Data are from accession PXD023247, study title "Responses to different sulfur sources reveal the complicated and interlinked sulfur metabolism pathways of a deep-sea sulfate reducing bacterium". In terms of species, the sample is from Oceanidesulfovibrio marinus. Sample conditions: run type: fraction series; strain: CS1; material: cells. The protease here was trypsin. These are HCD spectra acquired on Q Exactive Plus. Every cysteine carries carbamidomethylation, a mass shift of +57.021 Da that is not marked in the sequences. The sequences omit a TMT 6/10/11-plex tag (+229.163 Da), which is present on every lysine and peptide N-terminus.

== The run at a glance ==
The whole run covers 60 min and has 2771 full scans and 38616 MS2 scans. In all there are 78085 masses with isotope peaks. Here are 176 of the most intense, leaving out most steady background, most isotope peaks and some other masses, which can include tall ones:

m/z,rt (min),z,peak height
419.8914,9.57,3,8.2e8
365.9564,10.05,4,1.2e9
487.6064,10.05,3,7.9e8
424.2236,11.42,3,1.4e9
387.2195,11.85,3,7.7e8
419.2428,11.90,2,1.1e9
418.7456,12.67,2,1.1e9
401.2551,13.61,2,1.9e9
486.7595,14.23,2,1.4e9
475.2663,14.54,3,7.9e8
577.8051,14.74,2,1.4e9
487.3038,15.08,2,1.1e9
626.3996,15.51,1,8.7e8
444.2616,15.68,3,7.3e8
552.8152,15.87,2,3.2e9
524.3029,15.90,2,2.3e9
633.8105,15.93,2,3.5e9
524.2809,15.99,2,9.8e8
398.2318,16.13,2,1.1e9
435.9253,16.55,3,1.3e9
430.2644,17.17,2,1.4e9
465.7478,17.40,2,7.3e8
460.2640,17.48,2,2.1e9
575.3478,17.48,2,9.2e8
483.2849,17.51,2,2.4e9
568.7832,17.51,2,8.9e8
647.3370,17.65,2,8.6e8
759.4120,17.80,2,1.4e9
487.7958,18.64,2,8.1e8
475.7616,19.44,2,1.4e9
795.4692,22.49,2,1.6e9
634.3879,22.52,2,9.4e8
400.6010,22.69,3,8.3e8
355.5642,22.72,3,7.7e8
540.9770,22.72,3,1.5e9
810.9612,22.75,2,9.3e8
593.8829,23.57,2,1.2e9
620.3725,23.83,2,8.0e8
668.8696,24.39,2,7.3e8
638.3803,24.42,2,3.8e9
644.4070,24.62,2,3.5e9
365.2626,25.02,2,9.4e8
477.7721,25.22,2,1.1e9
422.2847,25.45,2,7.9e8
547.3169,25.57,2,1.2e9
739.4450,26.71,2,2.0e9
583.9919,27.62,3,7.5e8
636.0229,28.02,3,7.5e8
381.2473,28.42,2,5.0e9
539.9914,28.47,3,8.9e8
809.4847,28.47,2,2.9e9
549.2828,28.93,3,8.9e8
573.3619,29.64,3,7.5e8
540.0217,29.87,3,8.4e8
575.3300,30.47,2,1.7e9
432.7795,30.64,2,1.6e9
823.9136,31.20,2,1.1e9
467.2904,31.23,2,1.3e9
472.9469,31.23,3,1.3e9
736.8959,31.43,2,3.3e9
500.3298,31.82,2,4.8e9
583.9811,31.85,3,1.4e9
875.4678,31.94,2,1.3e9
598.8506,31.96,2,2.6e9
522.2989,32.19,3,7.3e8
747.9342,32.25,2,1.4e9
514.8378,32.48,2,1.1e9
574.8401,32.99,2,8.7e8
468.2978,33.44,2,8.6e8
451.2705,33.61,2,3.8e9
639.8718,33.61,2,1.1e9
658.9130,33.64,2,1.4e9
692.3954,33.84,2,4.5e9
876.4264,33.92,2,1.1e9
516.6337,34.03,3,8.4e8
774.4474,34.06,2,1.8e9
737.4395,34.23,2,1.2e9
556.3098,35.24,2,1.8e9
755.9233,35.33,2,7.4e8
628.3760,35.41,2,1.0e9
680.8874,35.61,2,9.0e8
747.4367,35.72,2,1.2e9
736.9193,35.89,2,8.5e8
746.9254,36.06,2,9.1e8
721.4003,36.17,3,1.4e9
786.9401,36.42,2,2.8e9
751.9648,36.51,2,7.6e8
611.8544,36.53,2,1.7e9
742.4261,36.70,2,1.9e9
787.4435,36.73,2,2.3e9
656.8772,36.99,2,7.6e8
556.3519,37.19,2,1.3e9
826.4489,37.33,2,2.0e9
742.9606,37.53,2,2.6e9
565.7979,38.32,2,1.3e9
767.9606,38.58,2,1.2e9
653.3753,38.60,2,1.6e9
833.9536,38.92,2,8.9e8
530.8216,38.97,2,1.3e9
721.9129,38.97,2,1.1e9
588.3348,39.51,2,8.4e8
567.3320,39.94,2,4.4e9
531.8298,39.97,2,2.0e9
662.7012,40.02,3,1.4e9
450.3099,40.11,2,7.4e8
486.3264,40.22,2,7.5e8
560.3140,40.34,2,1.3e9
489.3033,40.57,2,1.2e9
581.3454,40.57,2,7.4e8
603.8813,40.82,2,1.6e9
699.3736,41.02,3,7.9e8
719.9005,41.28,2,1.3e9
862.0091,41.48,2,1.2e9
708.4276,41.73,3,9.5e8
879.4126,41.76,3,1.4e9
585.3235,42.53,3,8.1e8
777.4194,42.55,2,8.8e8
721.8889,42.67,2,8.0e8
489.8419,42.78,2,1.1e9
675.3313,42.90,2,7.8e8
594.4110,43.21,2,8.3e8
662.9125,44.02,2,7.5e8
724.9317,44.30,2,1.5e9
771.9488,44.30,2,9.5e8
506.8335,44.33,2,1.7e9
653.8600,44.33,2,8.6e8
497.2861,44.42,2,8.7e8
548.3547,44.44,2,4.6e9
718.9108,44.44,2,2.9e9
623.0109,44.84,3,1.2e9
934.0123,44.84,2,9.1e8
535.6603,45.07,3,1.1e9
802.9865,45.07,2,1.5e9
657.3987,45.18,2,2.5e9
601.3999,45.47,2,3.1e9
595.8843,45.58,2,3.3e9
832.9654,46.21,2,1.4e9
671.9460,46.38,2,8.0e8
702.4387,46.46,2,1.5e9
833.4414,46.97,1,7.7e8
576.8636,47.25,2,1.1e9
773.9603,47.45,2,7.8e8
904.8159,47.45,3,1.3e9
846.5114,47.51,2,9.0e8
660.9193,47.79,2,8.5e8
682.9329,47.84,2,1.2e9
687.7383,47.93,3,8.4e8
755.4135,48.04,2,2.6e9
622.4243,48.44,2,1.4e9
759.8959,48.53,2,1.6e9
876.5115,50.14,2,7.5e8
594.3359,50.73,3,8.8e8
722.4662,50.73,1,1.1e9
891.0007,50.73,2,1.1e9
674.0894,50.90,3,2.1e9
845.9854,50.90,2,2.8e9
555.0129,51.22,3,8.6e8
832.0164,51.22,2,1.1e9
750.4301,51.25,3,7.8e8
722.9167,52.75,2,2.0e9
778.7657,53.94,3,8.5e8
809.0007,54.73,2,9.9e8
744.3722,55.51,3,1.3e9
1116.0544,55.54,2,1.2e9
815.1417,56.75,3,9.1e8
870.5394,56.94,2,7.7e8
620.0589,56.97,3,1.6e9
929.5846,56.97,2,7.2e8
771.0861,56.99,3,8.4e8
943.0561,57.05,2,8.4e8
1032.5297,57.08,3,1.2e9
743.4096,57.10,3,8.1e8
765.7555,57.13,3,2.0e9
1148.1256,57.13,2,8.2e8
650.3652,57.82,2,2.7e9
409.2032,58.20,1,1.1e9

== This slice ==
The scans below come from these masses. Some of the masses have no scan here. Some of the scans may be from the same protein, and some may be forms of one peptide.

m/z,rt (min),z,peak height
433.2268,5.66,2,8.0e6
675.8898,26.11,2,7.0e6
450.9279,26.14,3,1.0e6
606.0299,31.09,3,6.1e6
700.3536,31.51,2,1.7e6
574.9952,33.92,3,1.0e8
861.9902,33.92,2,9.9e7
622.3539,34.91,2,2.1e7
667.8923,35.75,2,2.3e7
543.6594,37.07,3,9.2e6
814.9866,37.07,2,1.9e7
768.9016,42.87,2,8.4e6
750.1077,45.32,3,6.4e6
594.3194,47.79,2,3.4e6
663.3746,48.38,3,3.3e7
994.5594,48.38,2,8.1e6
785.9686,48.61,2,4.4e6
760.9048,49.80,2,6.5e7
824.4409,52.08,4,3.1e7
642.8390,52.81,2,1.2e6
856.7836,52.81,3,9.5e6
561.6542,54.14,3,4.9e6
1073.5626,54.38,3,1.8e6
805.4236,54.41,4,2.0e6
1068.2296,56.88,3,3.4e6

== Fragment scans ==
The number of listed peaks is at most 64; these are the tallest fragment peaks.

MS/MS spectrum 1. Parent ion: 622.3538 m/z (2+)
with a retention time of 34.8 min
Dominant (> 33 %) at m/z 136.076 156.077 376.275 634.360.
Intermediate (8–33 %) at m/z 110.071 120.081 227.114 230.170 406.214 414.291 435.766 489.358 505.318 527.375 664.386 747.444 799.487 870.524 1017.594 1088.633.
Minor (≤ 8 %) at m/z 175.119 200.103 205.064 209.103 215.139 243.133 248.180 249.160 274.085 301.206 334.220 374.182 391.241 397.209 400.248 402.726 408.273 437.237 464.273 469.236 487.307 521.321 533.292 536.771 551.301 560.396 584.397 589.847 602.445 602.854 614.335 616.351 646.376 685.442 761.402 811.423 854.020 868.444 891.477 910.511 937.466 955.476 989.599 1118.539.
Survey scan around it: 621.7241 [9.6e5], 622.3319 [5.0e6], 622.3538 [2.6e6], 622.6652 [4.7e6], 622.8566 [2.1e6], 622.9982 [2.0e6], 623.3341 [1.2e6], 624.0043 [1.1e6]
Assigned peaks: y1 = 156.077 | y2 = 227.114 | y3 = 374.182 | b1 = 301.206 | b2 = 414.291 | b3 = 527.375 | b4 = 584.397 | b5 = 685.442 | b6 = 799.487 | b7 = 870.524 | b8 = 1017.594 | b9 = 1088.633 | y2-H2O = 209.103 | a8 = 989.599 | immonium H = 110.071 | immonium F = 120.081 | intact tag = 230.170
Putative peptide: AIIGTNAFAH
Confidence: almost certain

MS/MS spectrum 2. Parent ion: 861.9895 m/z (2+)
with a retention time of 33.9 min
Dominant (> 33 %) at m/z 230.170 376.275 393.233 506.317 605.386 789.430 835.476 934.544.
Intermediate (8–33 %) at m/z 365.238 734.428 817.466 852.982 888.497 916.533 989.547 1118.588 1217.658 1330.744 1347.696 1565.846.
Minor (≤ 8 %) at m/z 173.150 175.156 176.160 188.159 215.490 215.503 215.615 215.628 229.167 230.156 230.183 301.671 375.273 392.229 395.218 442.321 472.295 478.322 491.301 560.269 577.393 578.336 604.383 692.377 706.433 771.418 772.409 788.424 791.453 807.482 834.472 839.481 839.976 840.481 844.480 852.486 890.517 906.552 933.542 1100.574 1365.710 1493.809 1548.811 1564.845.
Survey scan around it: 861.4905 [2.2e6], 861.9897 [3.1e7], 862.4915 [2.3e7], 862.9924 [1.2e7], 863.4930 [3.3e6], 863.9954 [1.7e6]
Assigned peaks: y1 = 376.275 | y2 = 491.301 | y3 = 578.336 | y4 = 692.377 | y5 = 789.430 | y5++ = 395.218 | y6 = 888.497 | y7 = 989.547 | y8 = 1118.588 | y9 = 1217.658 | y10 = 1330.744 | b1 = 393.233 | b2 = 506.317 | b3 = 605.386 | b4 = 734.428 | b5 = 835.476 | b6 = 934.544 | b10 = 1347.696 | y5-H2O = 771.418 | y5-NH3 = 772.409 | y8-H2O = 1100.574 | b5-H2O = 817.466 | b6-H2O = 916.533 | a1 = 365.238 | a2 = 478.322 | a3 = 577.393 | a4 = 706.433 | a5 = 807.482 | a6 = 906.552 | prec-H2O++ = 852.982 | intact tag = 230.170
Putative peptide: YLVETVPNSDK
Confidence: almost certain

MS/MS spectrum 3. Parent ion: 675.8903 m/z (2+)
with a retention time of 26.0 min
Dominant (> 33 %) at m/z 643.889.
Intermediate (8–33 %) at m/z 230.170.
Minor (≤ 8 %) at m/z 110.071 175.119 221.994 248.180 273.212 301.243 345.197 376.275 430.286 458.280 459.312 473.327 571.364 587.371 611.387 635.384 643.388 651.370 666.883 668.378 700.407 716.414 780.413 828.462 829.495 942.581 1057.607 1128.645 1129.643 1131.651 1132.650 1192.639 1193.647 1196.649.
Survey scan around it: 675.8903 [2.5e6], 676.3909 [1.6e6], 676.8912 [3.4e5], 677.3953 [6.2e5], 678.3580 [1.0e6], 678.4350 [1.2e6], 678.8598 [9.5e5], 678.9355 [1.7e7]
Assigned peaks: y1 = 376.275 | y3 = 651.370 | y4 = 780.413 | b1 = 345.197 | b2 = 458.280 | b3 = 571.364 | b4 = 700.407 | b5 = 828.462 | y2-CH4SO = 459.312 | y3-CH4SO = 587.371 | y4-CH4SO = 716.414 | y5-CH4SO = 829.495 | y6-CH4SO = 942.581 | a2 = 430.286 | prec-CH4SO++ = 643.889 | prec-H2O++ = 666.883 | intact tag = 230.170
Putative peptide: DLIEQM(ox)K
Confidence: almost certain

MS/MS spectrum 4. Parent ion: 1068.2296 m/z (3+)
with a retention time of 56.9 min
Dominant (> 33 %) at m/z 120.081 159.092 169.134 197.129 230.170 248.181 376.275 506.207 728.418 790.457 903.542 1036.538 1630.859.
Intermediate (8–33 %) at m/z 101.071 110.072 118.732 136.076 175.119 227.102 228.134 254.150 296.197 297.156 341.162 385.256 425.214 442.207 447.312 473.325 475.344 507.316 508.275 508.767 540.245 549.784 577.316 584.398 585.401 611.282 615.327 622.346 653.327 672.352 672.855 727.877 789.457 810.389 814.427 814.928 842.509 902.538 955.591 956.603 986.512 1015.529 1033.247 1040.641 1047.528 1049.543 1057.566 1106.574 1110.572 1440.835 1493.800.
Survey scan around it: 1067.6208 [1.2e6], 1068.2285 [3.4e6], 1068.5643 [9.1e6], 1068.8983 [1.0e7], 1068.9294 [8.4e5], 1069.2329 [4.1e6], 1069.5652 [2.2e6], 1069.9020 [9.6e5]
Assigned peaks: y1 = 376.275 | y2 = 507.316 | y3 = 622.346 | y7 = 1049.543 | b4 = 615.327 | b8 = 1015.529 | immonium Q = 101.071 | intact tag = 230.170
Putative peptide: AQEGSDVVTQVVQGIGEVQDQALDMK
Confidence: about even

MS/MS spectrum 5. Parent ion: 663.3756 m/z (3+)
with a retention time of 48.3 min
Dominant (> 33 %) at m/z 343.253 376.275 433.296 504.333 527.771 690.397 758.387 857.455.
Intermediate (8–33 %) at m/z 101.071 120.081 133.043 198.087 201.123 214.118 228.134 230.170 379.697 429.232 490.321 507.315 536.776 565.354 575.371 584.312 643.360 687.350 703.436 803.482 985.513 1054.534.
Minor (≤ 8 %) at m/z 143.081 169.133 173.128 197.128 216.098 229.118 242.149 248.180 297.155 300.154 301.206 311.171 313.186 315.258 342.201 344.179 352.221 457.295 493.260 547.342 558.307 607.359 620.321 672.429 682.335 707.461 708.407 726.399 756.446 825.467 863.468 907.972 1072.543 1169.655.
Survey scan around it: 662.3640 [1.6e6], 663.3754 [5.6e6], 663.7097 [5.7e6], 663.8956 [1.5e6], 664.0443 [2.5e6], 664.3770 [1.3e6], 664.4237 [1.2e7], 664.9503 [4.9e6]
Assigned peaks: y1 = 376.275 | y2 = 433.296 | y3 = 504.333 | y4 = 575.371 | y5 = 690.397 | y6 = 803.482 | b1 = 301.206 | b3 = 558.307 | b4 = 687.350 | b5 = 758.387 | b6 = 857.455 | b7 = 985.513 | b8 = 1072.543 | b8-H2O = 1054.534 | internal AA = 143.081 | internal SL-CO = 173.128 | internal QS-H2O = 198.087 | internal SL = 201.123 | internal QS = 216.098 | internal VQ = 228.134 | internal LD = 229.118 | internal EAV = 300.154 | internal LLD = 342.201 | internal SLLD = 429.232 | immonium Q = 101.071 | intact tag = 230.170
Putative peptide: AQEEAVQSLLDAAGK
Confidence: almost certain

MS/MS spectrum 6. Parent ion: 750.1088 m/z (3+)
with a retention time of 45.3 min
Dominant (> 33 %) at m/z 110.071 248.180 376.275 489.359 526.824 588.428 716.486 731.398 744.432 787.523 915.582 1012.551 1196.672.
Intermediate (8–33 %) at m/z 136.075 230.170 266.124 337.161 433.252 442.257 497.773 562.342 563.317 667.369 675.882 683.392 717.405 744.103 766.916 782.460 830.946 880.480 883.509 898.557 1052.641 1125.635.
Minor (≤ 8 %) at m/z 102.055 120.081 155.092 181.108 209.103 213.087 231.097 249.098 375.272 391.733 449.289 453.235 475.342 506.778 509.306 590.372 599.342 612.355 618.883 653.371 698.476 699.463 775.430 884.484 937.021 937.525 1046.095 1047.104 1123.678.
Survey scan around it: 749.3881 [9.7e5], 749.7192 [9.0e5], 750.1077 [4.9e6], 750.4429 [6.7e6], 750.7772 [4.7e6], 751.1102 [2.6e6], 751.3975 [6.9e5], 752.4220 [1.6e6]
Assigned peaks: y1 = 376.275 | y2 = 489.359 | y3 = 588.428 | y4 = 716.486 | y5 = 787.523 | y6 = 915.582 | y7 = 1052.641 | y7++ = 526.824 | y8 = 1123.678 | y8++ = 562.342 | y9++ = 618.883 | b4 = 612.355 | b5 = 683.392 | b6 = 782.460 | b7 = 883.509 | b8 = 1012.551 | b9 = 1125.635 | b10 = 1196.672 | b11++ = 667.369 | b12++ = 731.398 | b13++ = 766.916 | b14++ = 830.946 | b15++ = 880.480 | b16++ = 937.021 | y4-H2O = 698.476 | y4-NH3 = 699.463 | y6-NH3 = 898.557 | prec-H2O+++ = 744.103 | prec-NH3+++ = 744.432 | internal AH-CO = 181.108 | internal AH = 209.103 | internal TE-H2O = 213.087 | internal TE = 231.097 | internal HQ = 266.124 | internal AHQ = 337.161 | immonium E = 102.055 | immonium H = 110.071 | intact tag = 230.170 | b16++ isotope = 937.525
Putative peptide: Q(-nh3)SALAVTELAHQAQVLK
Confidence: more likely than not

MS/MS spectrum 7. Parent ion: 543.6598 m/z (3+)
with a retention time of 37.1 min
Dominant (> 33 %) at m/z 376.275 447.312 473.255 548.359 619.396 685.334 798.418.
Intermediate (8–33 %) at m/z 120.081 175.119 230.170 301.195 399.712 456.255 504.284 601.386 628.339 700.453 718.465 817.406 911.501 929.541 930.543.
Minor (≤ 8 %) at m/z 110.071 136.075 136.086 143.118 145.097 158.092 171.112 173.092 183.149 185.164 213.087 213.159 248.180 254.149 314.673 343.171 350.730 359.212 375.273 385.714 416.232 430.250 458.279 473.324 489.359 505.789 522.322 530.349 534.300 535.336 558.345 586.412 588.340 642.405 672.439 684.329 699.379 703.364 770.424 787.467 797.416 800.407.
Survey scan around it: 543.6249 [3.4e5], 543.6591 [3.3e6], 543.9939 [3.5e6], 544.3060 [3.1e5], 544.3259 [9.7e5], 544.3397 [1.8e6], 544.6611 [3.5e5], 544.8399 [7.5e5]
Assigned peaks: y1 = 376.275 | y2 = 447.312 | y3 = 548.359 | y4 = 619.396 | y5 = 718.465 | b3 = 473.255 | b5 = 685.334 | b6 = 798.418 | b7 = 911.501 | y3-H2O = 530.349 | y4-H2O = 601.386 | y4-H2O++ = 301.195 | y5-H2O = 700.453 | y5-H2O++ = 350.730 | a6 = 770.424 | internal VA-CO = 143.118 | internal AT-CO = 145.097 | internal VA = 171.112 | internal AT = 173.092 | internal IV-CO = 185.164 | internal DP = 213.087 | internal IV = 213.159 | intact tag = 230.170
Putative peptide: GADPDIIVATAK
Confidence: almost certain

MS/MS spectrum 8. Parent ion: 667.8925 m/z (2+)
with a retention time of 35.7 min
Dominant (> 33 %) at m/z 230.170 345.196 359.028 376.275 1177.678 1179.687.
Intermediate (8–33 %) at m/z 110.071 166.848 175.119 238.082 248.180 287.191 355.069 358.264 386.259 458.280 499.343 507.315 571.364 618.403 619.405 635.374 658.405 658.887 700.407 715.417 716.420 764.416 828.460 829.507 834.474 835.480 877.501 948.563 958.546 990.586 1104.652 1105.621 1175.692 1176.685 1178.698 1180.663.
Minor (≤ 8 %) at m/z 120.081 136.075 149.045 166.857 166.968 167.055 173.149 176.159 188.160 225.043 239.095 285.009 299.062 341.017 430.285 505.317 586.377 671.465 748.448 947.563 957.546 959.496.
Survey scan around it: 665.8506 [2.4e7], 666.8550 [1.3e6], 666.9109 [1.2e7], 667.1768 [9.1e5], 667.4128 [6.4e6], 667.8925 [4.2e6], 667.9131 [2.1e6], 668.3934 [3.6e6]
Relative to scan 3, this peptide measures about 16.00 Da lighter. Recurring here: that scan's b1, b2, b3, b4, b5 and y1. Shifted by that mass: scan 3's y3 to 635.374, y4 to 764.416.
Assigned peaks: y1 = 376.275 | y2 = 507.315 | y3 = 635.374 | y4 = 764.416 | y5 = 877.501 | y6 = 990.586 | b1 = 345.196 | b2 = 458.280 | b3 = 571.364 | b4 = 700.407 | b5 = 828.460 | y1-H2O = 358.264 | a2 = 430.285 | prec-H2O++ = 658.887 | intact tag = 230.170
Putative peptide: DLIEQMK
Confidence: almost certain
Likely interfering peptide: GVISELEK [z=2] - b2 = 386.259 | b3 = 499.343 | y2 = 505.317 | b4 = 586.377 | y3 = 618.403 | b5 = 715.417 | y5 = 834.474 | y6 = 947.563 | b7 = 957.546

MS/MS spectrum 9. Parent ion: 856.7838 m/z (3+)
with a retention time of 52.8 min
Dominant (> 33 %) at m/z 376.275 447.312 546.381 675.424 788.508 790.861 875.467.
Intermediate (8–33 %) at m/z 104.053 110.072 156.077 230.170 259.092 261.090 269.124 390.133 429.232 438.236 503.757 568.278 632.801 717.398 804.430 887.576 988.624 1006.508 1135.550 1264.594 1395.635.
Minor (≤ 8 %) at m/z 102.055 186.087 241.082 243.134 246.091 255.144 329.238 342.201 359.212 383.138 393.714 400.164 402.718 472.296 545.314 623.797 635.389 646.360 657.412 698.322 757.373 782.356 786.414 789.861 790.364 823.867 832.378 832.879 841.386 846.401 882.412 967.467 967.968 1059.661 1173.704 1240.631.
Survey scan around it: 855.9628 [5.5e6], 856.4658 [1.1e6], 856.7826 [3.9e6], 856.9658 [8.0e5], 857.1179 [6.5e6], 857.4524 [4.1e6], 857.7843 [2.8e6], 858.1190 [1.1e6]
Assigned peaks: y1 = 376.275 | y2 = 447.312 | y3 = 546.381 | y4 = 675.424 | y5 = 788.508 | y6 = 887.576 | y7 = 988.624 | y8 = 1059.661 | y9 = 1173.704 | b1 = 329.238 | b3 = 545.314 | b4 = 646.360 | b5 = 717.398 | b6 = 804.430 | b7 = 875.467 | b8 = 1006.508 | b9 = 1135.550 | b10 = 1264.594 | b11 = 1395.635 | y4-H2O = 657.412 | b6-H2O = 786.414 | internal NA = 186.087 | internal EQ(deam)-H2O = 241.082 | internal LE = 243.134 | internal MN = 246.091 | internal EQ(deam) = 259.092 | internal ME = 261.090 | internal VLE = 342.201 | internal MEQ(deam) = 390.133 | immonium E = 102.055 | immonium M = 104.053 | intact tag = 230.170
Putative peptide: VSETASAMEQ(deam)MNATVLEVAK
Confidence: almost certain

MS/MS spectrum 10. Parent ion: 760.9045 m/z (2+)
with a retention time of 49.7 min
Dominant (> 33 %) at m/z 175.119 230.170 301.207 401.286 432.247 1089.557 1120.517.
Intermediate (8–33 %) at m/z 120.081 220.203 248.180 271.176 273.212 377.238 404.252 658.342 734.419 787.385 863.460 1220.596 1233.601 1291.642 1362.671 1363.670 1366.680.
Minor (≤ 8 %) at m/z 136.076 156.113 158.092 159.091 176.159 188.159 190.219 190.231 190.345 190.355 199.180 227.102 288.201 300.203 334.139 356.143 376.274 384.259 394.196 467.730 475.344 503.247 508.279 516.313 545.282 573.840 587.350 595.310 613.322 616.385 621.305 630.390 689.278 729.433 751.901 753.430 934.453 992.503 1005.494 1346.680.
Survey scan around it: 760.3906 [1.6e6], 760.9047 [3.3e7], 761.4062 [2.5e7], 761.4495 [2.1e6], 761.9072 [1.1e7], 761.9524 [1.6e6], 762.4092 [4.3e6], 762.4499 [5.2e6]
Assigned peaks: y1 = 175.119 | y2 = 288.201 | y3 = 401.286 | y4 = 516.313 | y5 = 587.350 | y6 = 734.419 | y7 = 863.460 | y8 = 992.503 | y9 = 1089.557 | y9++ = 545.282 | y10 = 1220.596 | b1 = 301.207 | b2 = 432.247 | b4 = 658.342 | b5 = 787.385 | b6 = 934.453 | b7 = 1005.494 | b8 = 1120.517 | b9 = 1233.601 | b10 = 1346.680 | y1-NH3 = 158.092 | y2-NH3 = 271.176 | y3-NH3 = 384.259 | a1 = 273.212 | a2 = 404.252 | prec-H2O++ = 751.901 | internal PE = 227.102 | internal FAD = 334.139 | internal PEE = 356.143 | internal PEEFAD = 689.278 | immonium F = 120.081 | intact tag = 230.170
Putative peptide: AMPEEFADLIR
Confidence: almost certain

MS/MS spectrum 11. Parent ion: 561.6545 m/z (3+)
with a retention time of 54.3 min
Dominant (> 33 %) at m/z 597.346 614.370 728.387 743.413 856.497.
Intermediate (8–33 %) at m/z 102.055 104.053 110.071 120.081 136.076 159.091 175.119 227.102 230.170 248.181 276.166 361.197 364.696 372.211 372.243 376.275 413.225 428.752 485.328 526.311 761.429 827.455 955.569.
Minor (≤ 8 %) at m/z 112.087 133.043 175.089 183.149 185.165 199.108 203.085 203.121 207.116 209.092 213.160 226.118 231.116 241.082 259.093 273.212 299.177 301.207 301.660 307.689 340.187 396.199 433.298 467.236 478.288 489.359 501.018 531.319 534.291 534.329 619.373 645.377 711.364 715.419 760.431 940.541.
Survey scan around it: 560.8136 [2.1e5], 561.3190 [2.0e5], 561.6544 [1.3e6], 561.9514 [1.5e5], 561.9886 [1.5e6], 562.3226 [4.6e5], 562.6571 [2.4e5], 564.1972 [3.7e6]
Assigned peaks: y1 = 175.119 | y2 = 276.166 | y3 = 413.225 | y3++ = 207.116 | y4 = 526.311 | y5 = 597.346 | y5++ = 299.177 | y6 = 728.387 | y6++ = 364.696 | y7 = 827.455 | y8 = 940.541 | b1 = 301.207 | b2 = 372.243 | b3 = 485.328 | b4 = 614.370 | b5 = 743.413 | b6 = 856.497 | b7 = 955.569 | y3-NH3 = 396.199 | y6-NH3 = 711.364 | a1 = 273.212 | a5 = 715.419 | internal MA-CO = 175.089 | internal LV-CO = 185.165 | internal MA = 203.085 | internal VM-CO = 203.121 | internal LV = 213.160 | internal VM = 231.116 | internal EE-H2O = 241.082 | internal EE = 259.093 | immonium E = 102.055 | immonium M = 104.053 | immonium H = 110.071 | immonium R-NH3 = 112.087 | intact tag = 230.170
Putative peptide: AALEELVMALHTR
Confidence: almost certain

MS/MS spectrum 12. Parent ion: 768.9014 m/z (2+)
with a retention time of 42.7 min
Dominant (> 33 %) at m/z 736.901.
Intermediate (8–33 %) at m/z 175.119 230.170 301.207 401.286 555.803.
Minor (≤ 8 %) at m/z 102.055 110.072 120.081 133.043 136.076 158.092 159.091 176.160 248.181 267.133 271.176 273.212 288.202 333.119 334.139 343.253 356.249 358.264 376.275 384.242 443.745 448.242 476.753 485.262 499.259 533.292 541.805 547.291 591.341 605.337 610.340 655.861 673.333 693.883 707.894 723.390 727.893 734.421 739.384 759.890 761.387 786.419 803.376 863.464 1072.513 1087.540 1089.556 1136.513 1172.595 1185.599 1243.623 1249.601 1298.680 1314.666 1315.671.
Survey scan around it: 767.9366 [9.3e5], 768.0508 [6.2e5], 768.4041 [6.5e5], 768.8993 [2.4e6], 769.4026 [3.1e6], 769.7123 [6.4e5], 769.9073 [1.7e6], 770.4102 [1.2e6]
Relative to scan 10, the neutral mass is about 15.99 Da heavier. Recurring here: scan 10's b1, y1, y2, y3, y6, y7 and y9. Moved by the same mass: scan 10's b2 to 448.242, b5 to 803.376, b8 to 1136.513, b9 to 1249.601.
Assigned peaks: y1 = 175.119 | y2 = 288.202 | y3 = 401.286 | y6 = 734.421 | y7 = 863.464 | y9 = 1089.556 | b1 = 301.207 | b2 = 448.242 | b5 = 803.376 | b8 = 1136.513 | b9 = 1249.601 | y1-NH3 = 158.092 | y2-NH3 = 271.176 | y10-CH4SO = 1172.595 | b2-CH4SO = 384.242 | b4-CH4SO = 610.340 | b5-CH4SO = 739.384 | b8-CH4SO = 1072.513 | b9-CH4SO = 1185.599 | b10-CH4SO = 1298.680 | a1 = 273.212 | prec-CH4SO++ = 736.901 | prec-H2O++ = 759.890 | internal FAD = 334.139 | immonium E = 102.055 | immonium F = 120.081 | intact tag = 230.170
Putative peptide: AM(ox)PEEFADLIR
Confidence: almost certain

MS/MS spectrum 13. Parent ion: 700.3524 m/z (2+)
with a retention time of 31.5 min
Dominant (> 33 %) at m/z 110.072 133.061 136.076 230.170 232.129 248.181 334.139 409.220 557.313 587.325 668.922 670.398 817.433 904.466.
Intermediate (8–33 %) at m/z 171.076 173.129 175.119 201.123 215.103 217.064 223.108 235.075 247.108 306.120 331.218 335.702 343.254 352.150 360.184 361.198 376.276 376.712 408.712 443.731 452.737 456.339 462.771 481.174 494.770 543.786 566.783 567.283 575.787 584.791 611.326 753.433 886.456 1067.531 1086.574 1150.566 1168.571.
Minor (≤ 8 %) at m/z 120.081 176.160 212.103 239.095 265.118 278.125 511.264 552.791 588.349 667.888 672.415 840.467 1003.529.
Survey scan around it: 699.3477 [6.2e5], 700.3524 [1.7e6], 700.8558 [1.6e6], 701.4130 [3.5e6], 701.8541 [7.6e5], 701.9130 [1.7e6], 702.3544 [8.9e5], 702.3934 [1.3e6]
Assigned peaks: y1 = 133.061 | y2 = 232.129 | b1 = 331.218 | b3 = 557.313 | b4 = 670.398 | b5 = 817.433 | b6 = 904.466 | b7 = 1067.531 | b8 = 1168.571 | y2-NH3 = 215.103 | b5-CH4SO = 753.433 | b6-CH4SO = 840.467 | b6-H2O = 886.456 | b7-CH4SO = 1003.529 | b8-H2O = 1150.566 | internal SYT-H2O = 334.139 | internal SYT = 352.150 | immonium Y = 136.076 | intact tag = 230.170
Putative peptide: TPELM(ox)SYTVN
Confidence: almost certain

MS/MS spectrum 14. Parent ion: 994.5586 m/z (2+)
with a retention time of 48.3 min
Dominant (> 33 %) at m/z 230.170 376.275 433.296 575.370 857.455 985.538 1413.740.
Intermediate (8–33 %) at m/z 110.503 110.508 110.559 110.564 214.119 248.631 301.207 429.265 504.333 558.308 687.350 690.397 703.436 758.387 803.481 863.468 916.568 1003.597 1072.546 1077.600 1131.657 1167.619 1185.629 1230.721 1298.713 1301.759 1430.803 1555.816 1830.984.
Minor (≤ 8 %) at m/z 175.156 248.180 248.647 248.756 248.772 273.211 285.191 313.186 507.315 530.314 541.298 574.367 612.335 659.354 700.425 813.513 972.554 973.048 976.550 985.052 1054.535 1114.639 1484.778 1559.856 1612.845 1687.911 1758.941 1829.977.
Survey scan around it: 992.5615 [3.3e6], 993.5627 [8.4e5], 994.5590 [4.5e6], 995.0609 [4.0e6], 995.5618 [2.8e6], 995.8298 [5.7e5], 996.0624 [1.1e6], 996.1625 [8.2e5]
The same neutral mass as scan 5, in a different charge state and at about the same time. Recurring here: that scan's b6, b8, y1, y2, y3, y4, y5 and y6.
Assigned peaks: y1 = 376.275 | y2 = 433.296 | y3 = 504.333 | y4 = 575.370 | y5 = 690.397 | y6 = 803.481 | y7 = 916.568 | y8 = 1003.597 | y9 = 1131.657 | y10 = 1230.721 | y11 = 1301.759 | y12 = 1430.803 | y13 = 1559.856 | y14 = 1687.911 | b1 = 301.207 | b2 = 429.265 | b3 = 558.308 | b4 = 687.350 | b5 = 758.387 | b6 = 857.455 | b8 = 1072.546 | b9 = 1185.629 | b10 = 1298.713 | b11 = 1413.740 | b12 = 1484.778 | b13 = 1555.816 | b14 = 1612.845 | b8-H2O = 1054.535 | b9-H2O = 1167.619 | a1 = 273.211 | a3 = 530.314 | a4 = 659.354 | intact tag = 230.170
Putative peptide: AQEEAVQSLLDAAGK
Confidence: almost certain

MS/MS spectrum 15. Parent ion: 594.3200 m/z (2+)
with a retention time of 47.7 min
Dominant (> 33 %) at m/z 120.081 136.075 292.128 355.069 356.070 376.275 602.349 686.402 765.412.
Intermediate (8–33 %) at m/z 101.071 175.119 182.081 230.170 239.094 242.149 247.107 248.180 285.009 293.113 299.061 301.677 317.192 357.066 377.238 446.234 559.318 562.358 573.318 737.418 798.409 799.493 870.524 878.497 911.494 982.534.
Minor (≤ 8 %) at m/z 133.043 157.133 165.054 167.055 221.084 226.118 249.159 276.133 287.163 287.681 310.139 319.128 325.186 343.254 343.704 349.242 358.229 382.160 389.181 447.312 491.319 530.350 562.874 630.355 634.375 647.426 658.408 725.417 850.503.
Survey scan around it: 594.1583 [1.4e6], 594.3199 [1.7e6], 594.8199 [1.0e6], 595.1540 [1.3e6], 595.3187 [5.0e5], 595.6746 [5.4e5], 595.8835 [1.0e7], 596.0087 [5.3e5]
Assigned peaks: y1 = 182.081 | y2 = 310.139 | b1 = 377.238 | b3 = 602.349 | b4 = 765.412 | b5 = 878.497 | y2-H2O = 292.128 | y2-NH3 = 293.113 | a1 = 349.242 | a4 = 737.418 | a5 = 850.503 | internal PQY = 389.181 | immonium Q = 101.071 | immonium F = 120.081 | immonium Y = 136.075 | intact tag = 230.170
Putative peptide: FPQYLQY
Confidence: highly likely

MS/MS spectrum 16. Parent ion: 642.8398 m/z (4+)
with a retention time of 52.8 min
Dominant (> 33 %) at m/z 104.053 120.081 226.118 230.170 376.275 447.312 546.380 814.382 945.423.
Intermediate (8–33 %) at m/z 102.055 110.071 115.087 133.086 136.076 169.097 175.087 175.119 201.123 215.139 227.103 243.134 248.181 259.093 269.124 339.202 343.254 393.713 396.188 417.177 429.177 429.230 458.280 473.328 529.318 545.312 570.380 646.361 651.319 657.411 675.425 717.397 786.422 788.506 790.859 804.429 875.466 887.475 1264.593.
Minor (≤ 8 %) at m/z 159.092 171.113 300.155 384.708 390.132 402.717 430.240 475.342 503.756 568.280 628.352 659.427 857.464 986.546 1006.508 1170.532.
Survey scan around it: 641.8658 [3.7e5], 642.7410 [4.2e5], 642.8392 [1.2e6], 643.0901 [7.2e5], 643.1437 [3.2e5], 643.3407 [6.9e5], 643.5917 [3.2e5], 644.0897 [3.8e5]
The same neutral mass as scan 9, in a different charge state and at about the same time. The peaks in common include scan 9's b7, b8, b10, y1, y2, y3, y4 and y5.
Assigned peaks: y1 = 376.275 | y2 = 447.312 | y3 = 546.380 | y4 = 675.425 | y5 = 788.506 | b3 = 545.312 | b4 = 646.361 | b5 = 717.397 | b6 = 804.429 | b7 = 875.466 | b8 = 1006.508 | b10 = 1264.593 | y4-H2O = 657.411 | b4-H2O = 628.352 | b6-H2O = 786.422 | internal EVA = 300.155 | internal MEQ(deam) = 390.132 | immonium E = 102.055 | immonium M = 104.053 | intact tag = 230.170
Putative peptide: VSETASAMEQ(deam)MNATVLEVAK
Confidence: about even
Runners-up: VSETASAMEQMN(deam)ATVLEVAK, less likely

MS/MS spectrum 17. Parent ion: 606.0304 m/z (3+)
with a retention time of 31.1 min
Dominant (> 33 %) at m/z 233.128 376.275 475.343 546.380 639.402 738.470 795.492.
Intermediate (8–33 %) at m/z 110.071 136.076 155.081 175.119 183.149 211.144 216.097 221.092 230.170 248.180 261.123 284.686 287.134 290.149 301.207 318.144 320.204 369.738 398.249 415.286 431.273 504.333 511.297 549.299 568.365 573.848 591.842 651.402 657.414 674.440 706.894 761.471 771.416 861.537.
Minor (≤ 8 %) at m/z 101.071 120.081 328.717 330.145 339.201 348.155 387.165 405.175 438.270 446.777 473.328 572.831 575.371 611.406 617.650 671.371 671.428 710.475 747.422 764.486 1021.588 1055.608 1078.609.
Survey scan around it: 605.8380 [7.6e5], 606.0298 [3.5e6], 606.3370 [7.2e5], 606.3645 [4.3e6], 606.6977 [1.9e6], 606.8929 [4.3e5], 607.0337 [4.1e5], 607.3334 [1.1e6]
Assigned peaks: no ion series assigned
Putative peptide: none found

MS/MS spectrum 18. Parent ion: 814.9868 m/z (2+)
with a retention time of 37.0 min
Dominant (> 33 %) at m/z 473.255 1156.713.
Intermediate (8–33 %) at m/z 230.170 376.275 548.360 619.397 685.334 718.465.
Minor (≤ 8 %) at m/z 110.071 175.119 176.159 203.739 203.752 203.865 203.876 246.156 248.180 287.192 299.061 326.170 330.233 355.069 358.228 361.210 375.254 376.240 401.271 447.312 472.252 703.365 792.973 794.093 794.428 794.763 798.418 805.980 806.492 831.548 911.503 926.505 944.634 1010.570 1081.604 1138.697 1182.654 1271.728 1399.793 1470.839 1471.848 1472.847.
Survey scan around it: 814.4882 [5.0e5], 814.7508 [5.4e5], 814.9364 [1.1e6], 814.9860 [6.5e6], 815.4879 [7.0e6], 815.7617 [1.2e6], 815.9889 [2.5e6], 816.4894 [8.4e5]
Same neutral mass as scan 7, in a different charge state and at about the same time. Recurring here: scan 7's b5, b6, b7, y1, y2, y3, y4 and y5.
Assigned peaks: y1 = 376.275 | y2 = 447.312 | y3 = 548.360 | y4 = 619.397 | y5 = 718.465 | y6 = 831.548 | y7 = 944.634 | y9 = 1156.713 | y10 = 1271.728 | b1 = 287.192 | b2 = 358.228 | b3 = 473.255 | b5 = 685.334 | b6 = 798.418 | b7 = 911.503 | b8 = 1010.570 | b9 = 1081.604 | b10 = 1182.654 | y9-H2O = 1138.697 | a2 = 330.233 | prec-H2O++ = 805.980 | internal PDI = 326.170 | intact tag = 230.170
Putative peptide: GADPDIIVATAK
Confidence: almost certain

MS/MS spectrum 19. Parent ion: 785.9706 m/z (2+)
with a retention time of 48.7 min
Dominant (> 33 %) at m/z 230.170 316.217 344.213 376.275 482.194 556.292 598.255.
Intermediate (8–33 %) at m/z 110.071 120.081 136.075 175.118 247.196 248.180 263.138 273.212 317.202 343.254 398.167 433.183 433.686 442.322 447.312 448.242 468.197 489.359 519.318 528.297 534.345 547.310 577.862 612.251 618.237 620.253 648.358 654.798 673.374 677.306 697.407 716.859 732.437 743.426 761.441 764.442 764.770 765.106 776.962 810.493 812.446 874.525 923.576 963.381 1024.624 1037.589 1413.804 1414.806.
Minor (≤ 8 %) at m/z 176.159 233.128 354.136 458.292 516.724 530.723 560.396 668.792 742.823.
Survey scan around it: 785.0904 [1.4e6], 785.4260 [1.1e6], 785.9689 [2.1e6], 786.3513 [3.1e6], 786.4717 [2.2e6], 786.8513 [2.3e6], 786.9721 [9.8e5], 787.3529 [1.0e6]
Assigned peaks: y1 = 376.275 | y2 = 447.312 | y3 = 534.345 | y4 = 697.407 | y5 = 810.493 | y6 = 923.576 | y7 = 1024.624 | b1 = 317.202 | b2 = 448.242 | b3 = 547.310 | b4 = 648.358 | b5 = 761.441 | b6 = 874.525 | b7 = 1037.589 | b5-H2O = 743.426 | a3 = 519.318 | prec-H2O++ = 776.962 | immonium Y = 136.075 | intact tag = 230.170
Putative peptide: SMVTLLYSAK
Confidence: almost certain

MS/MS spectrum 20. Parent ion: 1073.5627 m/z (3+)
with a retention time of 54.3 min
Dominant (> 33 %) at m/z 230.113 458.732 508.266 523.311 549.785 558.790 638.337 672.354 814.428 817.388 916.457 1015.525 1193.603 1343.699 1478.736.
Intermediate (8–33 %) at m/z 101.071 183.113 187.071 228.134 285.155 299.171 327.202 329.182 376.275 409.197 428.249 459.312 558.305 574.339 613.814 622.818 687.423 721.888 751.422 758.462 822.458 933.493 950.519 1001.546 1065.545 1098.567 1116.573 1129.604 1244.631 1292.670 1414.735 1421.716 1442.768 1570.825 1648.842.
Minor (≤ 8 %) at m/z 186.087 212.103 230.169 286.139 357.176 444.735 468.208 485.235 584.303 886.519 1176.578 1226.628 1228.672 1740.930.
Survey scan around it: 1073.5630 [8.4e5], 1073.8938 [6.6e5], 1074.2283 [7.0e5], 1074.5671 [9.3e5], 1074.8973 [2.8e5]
Assigned peaks: y1 = 376.275 | y2 = 523.311 | y3 = 638.337 | y4 = 751.422 | y5 = 822.458 | y6 = 950.519 | y7 = 1065.545 | y8 = 1193.603 | y9 = 1292.670 | y10 = 1421.716 | y11 = 1478.736 | y13 = 1648.842 | b3 = 558.305 | b6 = 817.388 | b7 = 916.457 | b8 = 1015.525 | b9 = 1116.573 | b10 = 1244.631 | b11 = 1343.699 | b12 = 1442.768 | b13 = 1570.825 | b15 = 1740.930 | y2-CH4SO = 459.312 | y3-CH4SO = 574.339 | y4-CH4SO = 687.423 | y5-CH4SO = 758.462 | y6-CH4SO = 886.519 | y6-NH3 = 933.493 | y7-CH4SO = 1001.546 | y8-CH4SO = 1129.604 | y8-NH3 = 1176.578 | y9-CH4SO = 1228.672 | y11-CH4SO = 1414.735 | b9-H2O = 1098.567 | b10-H2O = 1226.628 | internal QG = 186.087 | internal EG = 187.071 | internal TQ-H2O = 212.103 | internal QV = 228.134 | internal TQ = 230.113 | internal VQG = 285.155 | internal GEV = 286.139 | internal QGI = 299.171 | internal QVV = 327.202 | internal VTQ = 329.182 | internal EVQ = 357.176 | internal VVTQ = 428.249 | immonium Q = 101.071 | intact tag = 230.169
Putative peptide: AQEGSDVVTQVVQGIGEVQDQALDM(ox)K
Confidence: almost certain

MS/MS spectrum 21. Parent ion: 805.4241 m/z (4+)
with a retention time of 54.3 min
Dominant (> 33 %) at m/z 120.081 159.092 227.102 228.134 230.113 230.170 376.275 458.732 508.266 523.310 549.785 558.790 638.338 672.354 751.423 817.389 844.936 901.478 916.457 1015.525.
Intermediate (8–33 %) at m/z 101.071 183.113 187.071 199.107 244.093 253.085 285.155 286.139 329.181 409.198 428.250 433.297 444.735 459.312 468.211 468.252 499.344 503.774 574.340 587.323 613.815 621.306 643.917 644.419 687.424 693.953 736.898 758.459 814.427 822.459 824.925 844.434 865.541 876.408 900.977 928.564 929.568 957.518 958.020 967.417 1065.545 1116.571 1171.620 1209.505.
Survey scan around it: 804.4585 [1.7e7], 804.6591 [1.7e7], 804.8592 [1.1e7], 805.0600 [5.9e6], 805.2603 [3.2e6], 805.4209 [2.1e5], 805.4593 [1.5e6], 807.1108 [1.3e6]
Same neutral mass as scan 20, at another charge and at about the same time. Recurring here: that scan's b8, b9, y1, y2, y3, y4, y5 and y7.
Assigned peaks: y1 = 376.275 | y2 = 523.310 | y3 = 638.338 | y4 = 751.423 | y5 = 822.459 | y7 = 1065.545 | y13++ = 824.925 | b6 = 817.389 | b7 = 916.457 | b8 = 1015.525 | b9 = 1116.571 | y2-CH4SO = 459.312 | y3-CH4SO = 574.340 | y3-NH3 = 621.306 | y4-CH4SO = 687.424 | y5-CH4SO = 758.459 | internal GIG = 228.134 | internal VQG = 285.155 | internal GEV = 286.139 | internal VTQ = 329.181 | internal VVTQ = 428.250 | immonium Q = 101.071 | intact tag = 230.170
Putative peptide: AQEGSDVVTQVVQGIGEVQDQALDM(ox)K
Confidence: highly likely

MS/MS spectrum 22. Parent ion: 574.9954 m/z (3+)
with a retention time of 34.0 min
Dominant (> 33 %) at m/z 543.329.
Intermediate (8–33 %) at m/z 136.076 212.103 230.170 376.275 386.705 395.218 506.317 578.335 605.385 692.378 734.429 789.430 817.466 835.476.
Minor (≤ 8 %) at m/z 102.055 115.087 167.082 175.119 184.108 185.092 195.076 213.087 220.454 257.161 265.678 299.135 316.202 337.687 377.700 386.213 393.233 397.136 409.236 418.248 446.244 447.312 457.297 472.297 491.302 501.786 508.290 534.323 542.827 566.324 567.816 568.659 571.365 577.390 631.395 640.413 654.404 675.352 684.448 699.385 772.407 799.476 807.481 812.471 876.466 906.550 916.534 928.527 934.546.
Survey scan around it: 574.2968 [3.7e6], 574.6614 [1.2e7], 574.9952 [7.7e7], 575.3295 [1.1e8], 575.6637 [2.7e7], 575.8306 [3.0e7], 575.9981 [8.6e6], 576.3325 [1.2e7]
The same neutral mass as scan 2, in a different charge state and at about the same time. The peaks in common include that scan's b5, b6, y1, y2, y3, y4, y5 and y5++.
Assigned peaks: y1 = 376.275 | y2 = 491.302 | y3 = 578.335 | y4 = 692.378 | y5 = 789.430 | y5++ = 395.218 | b1 = 393.233 | b2 = 506.317 | b3 = 605.385 | b4 = 734.429 | b5 = 835.476 | b6 = 934.546 | y4-NH3 = 675.352 | y4-H2O++ = 337.687 | y5-NH3 = 772.407 | y5-H2O++ = 386.213 | y5-NH3++ = 386.705 | b5-H2O = 817.466 | b6-H2O = 916.534 | a3 = 577.390 | a5 = 807.481 | a6 = 906.550 | internal PN-CO = 184.108 | internal PN = 212.103 | internal PNS = 299.135 | immonium E = 102.055 | immonium Y = 136.076 | intact tag = 230.170
Putative peptide: YLVETVPNSDK
Confidence: almost certain

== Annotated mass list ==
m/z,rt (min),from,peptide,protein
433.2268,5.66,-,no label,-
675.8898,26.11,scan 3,DLIEQM(ox)K,HAMP domain-containing protein (A0ABX6NIQ4)
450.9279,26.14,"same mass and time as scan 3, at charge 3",DLIEQM(ox)K,HAMP domain-containing protein (A0ABX6NIQ4)
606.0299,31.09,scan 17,no label,-
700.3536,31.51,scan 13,TPELM(ox)SYTVN,leuA
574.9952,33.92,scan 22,YLVETVPNSDK,leuA
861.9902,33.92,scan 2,YLVETVPNSDK,leuA
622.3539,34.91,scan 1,AIIGTNAFAH,leuA
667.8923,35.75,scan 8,DLIEQMK,HAMP domain-containing protein (A0ABX6NIQ4)
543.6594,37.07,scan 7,GADPDIIVATAK,leuA
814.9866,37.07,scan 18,GADPDIIVATAK,leuA
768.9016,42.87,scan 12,AM(ox)PEEFADLIR,leuA
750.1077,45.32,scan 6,Q(-nh3)SALAVTELAHQAQVLK (uncertain),"HAMP domain-containing protein (A0ABX6NIQ4), if the peptide is right"
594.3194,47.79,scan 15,FPQYLQY,"CSN1S2 of Bos taurus, a contaminant"
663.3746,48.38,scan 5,AQEEAVQSLLDAAGK,DUF488 domain-containing protein (A0ABX6NEE9)
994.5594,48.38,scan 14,AQEEAVQSLLDAAGK,DUF488 domain-containing protein (A0ABX6NEE9)
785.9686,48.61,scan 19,SMVTLLYSAK,DUF488 domain-containing protein (A0ABX6NEE9)
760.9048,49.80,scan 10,AMPEEFADLIR,leuA
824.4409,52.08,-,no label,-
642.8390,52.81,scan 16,VSETASAMEQ(deam)MNATVLEVAK (uncertain),HAMP domain-containing protein (A0ABX6NIQ4)
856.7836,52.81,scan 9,VSETASAMEQ(deam)MNATVLEVAK,HAMP domain-containing protein (A0ABX6NIQ4)
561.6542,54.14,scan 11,AALEELVMALHTR,leuA
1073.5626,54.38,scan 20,AQEGSDVVTQVVQGIGEVQDQALDM(ox)K,HAMP domain-containing protein (A0ABX6NIQ4)
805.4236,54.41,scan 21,AQEGSDVVTQVVQGIGEVQDQALDM(ox)K,HAMP domain-containing protein (A0ABX6NIQ4)
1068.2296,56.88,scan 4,AQEGSDVVTQVVQGIGEVQDQALDMK (uncertain),"HAMP domain-containing protein (A0ABX6NIQ4), if the peptide is right"

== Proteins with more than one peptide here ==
- Scans 1, 2, 7, 10, 11, 12, 13, 18 and 22: 6 peptides of 2-isopropylmalate synthase (leuA, A0A6P1ZK87). These scans cover residues 175-196, 239-251, 286-295, 441-450 and 477-488 of its 509 residues.
- Scans 3, 8, 9, 16, 20 and 21: 3 peptides of HAMP domain-containing protein (E8L03_17095, A0ABX6NIQ4). These scans cover residues 508-527, 543-568 and 744-750 of its 758 residues. Scans 4 and 6 may belong here too.
- Scans 5, 14 and 19: 2 peptides of DUF488 domain-containing protein (E8L03_08595, A0ABX6NEE9). These scans cover residues 75-99 of its 118 residues.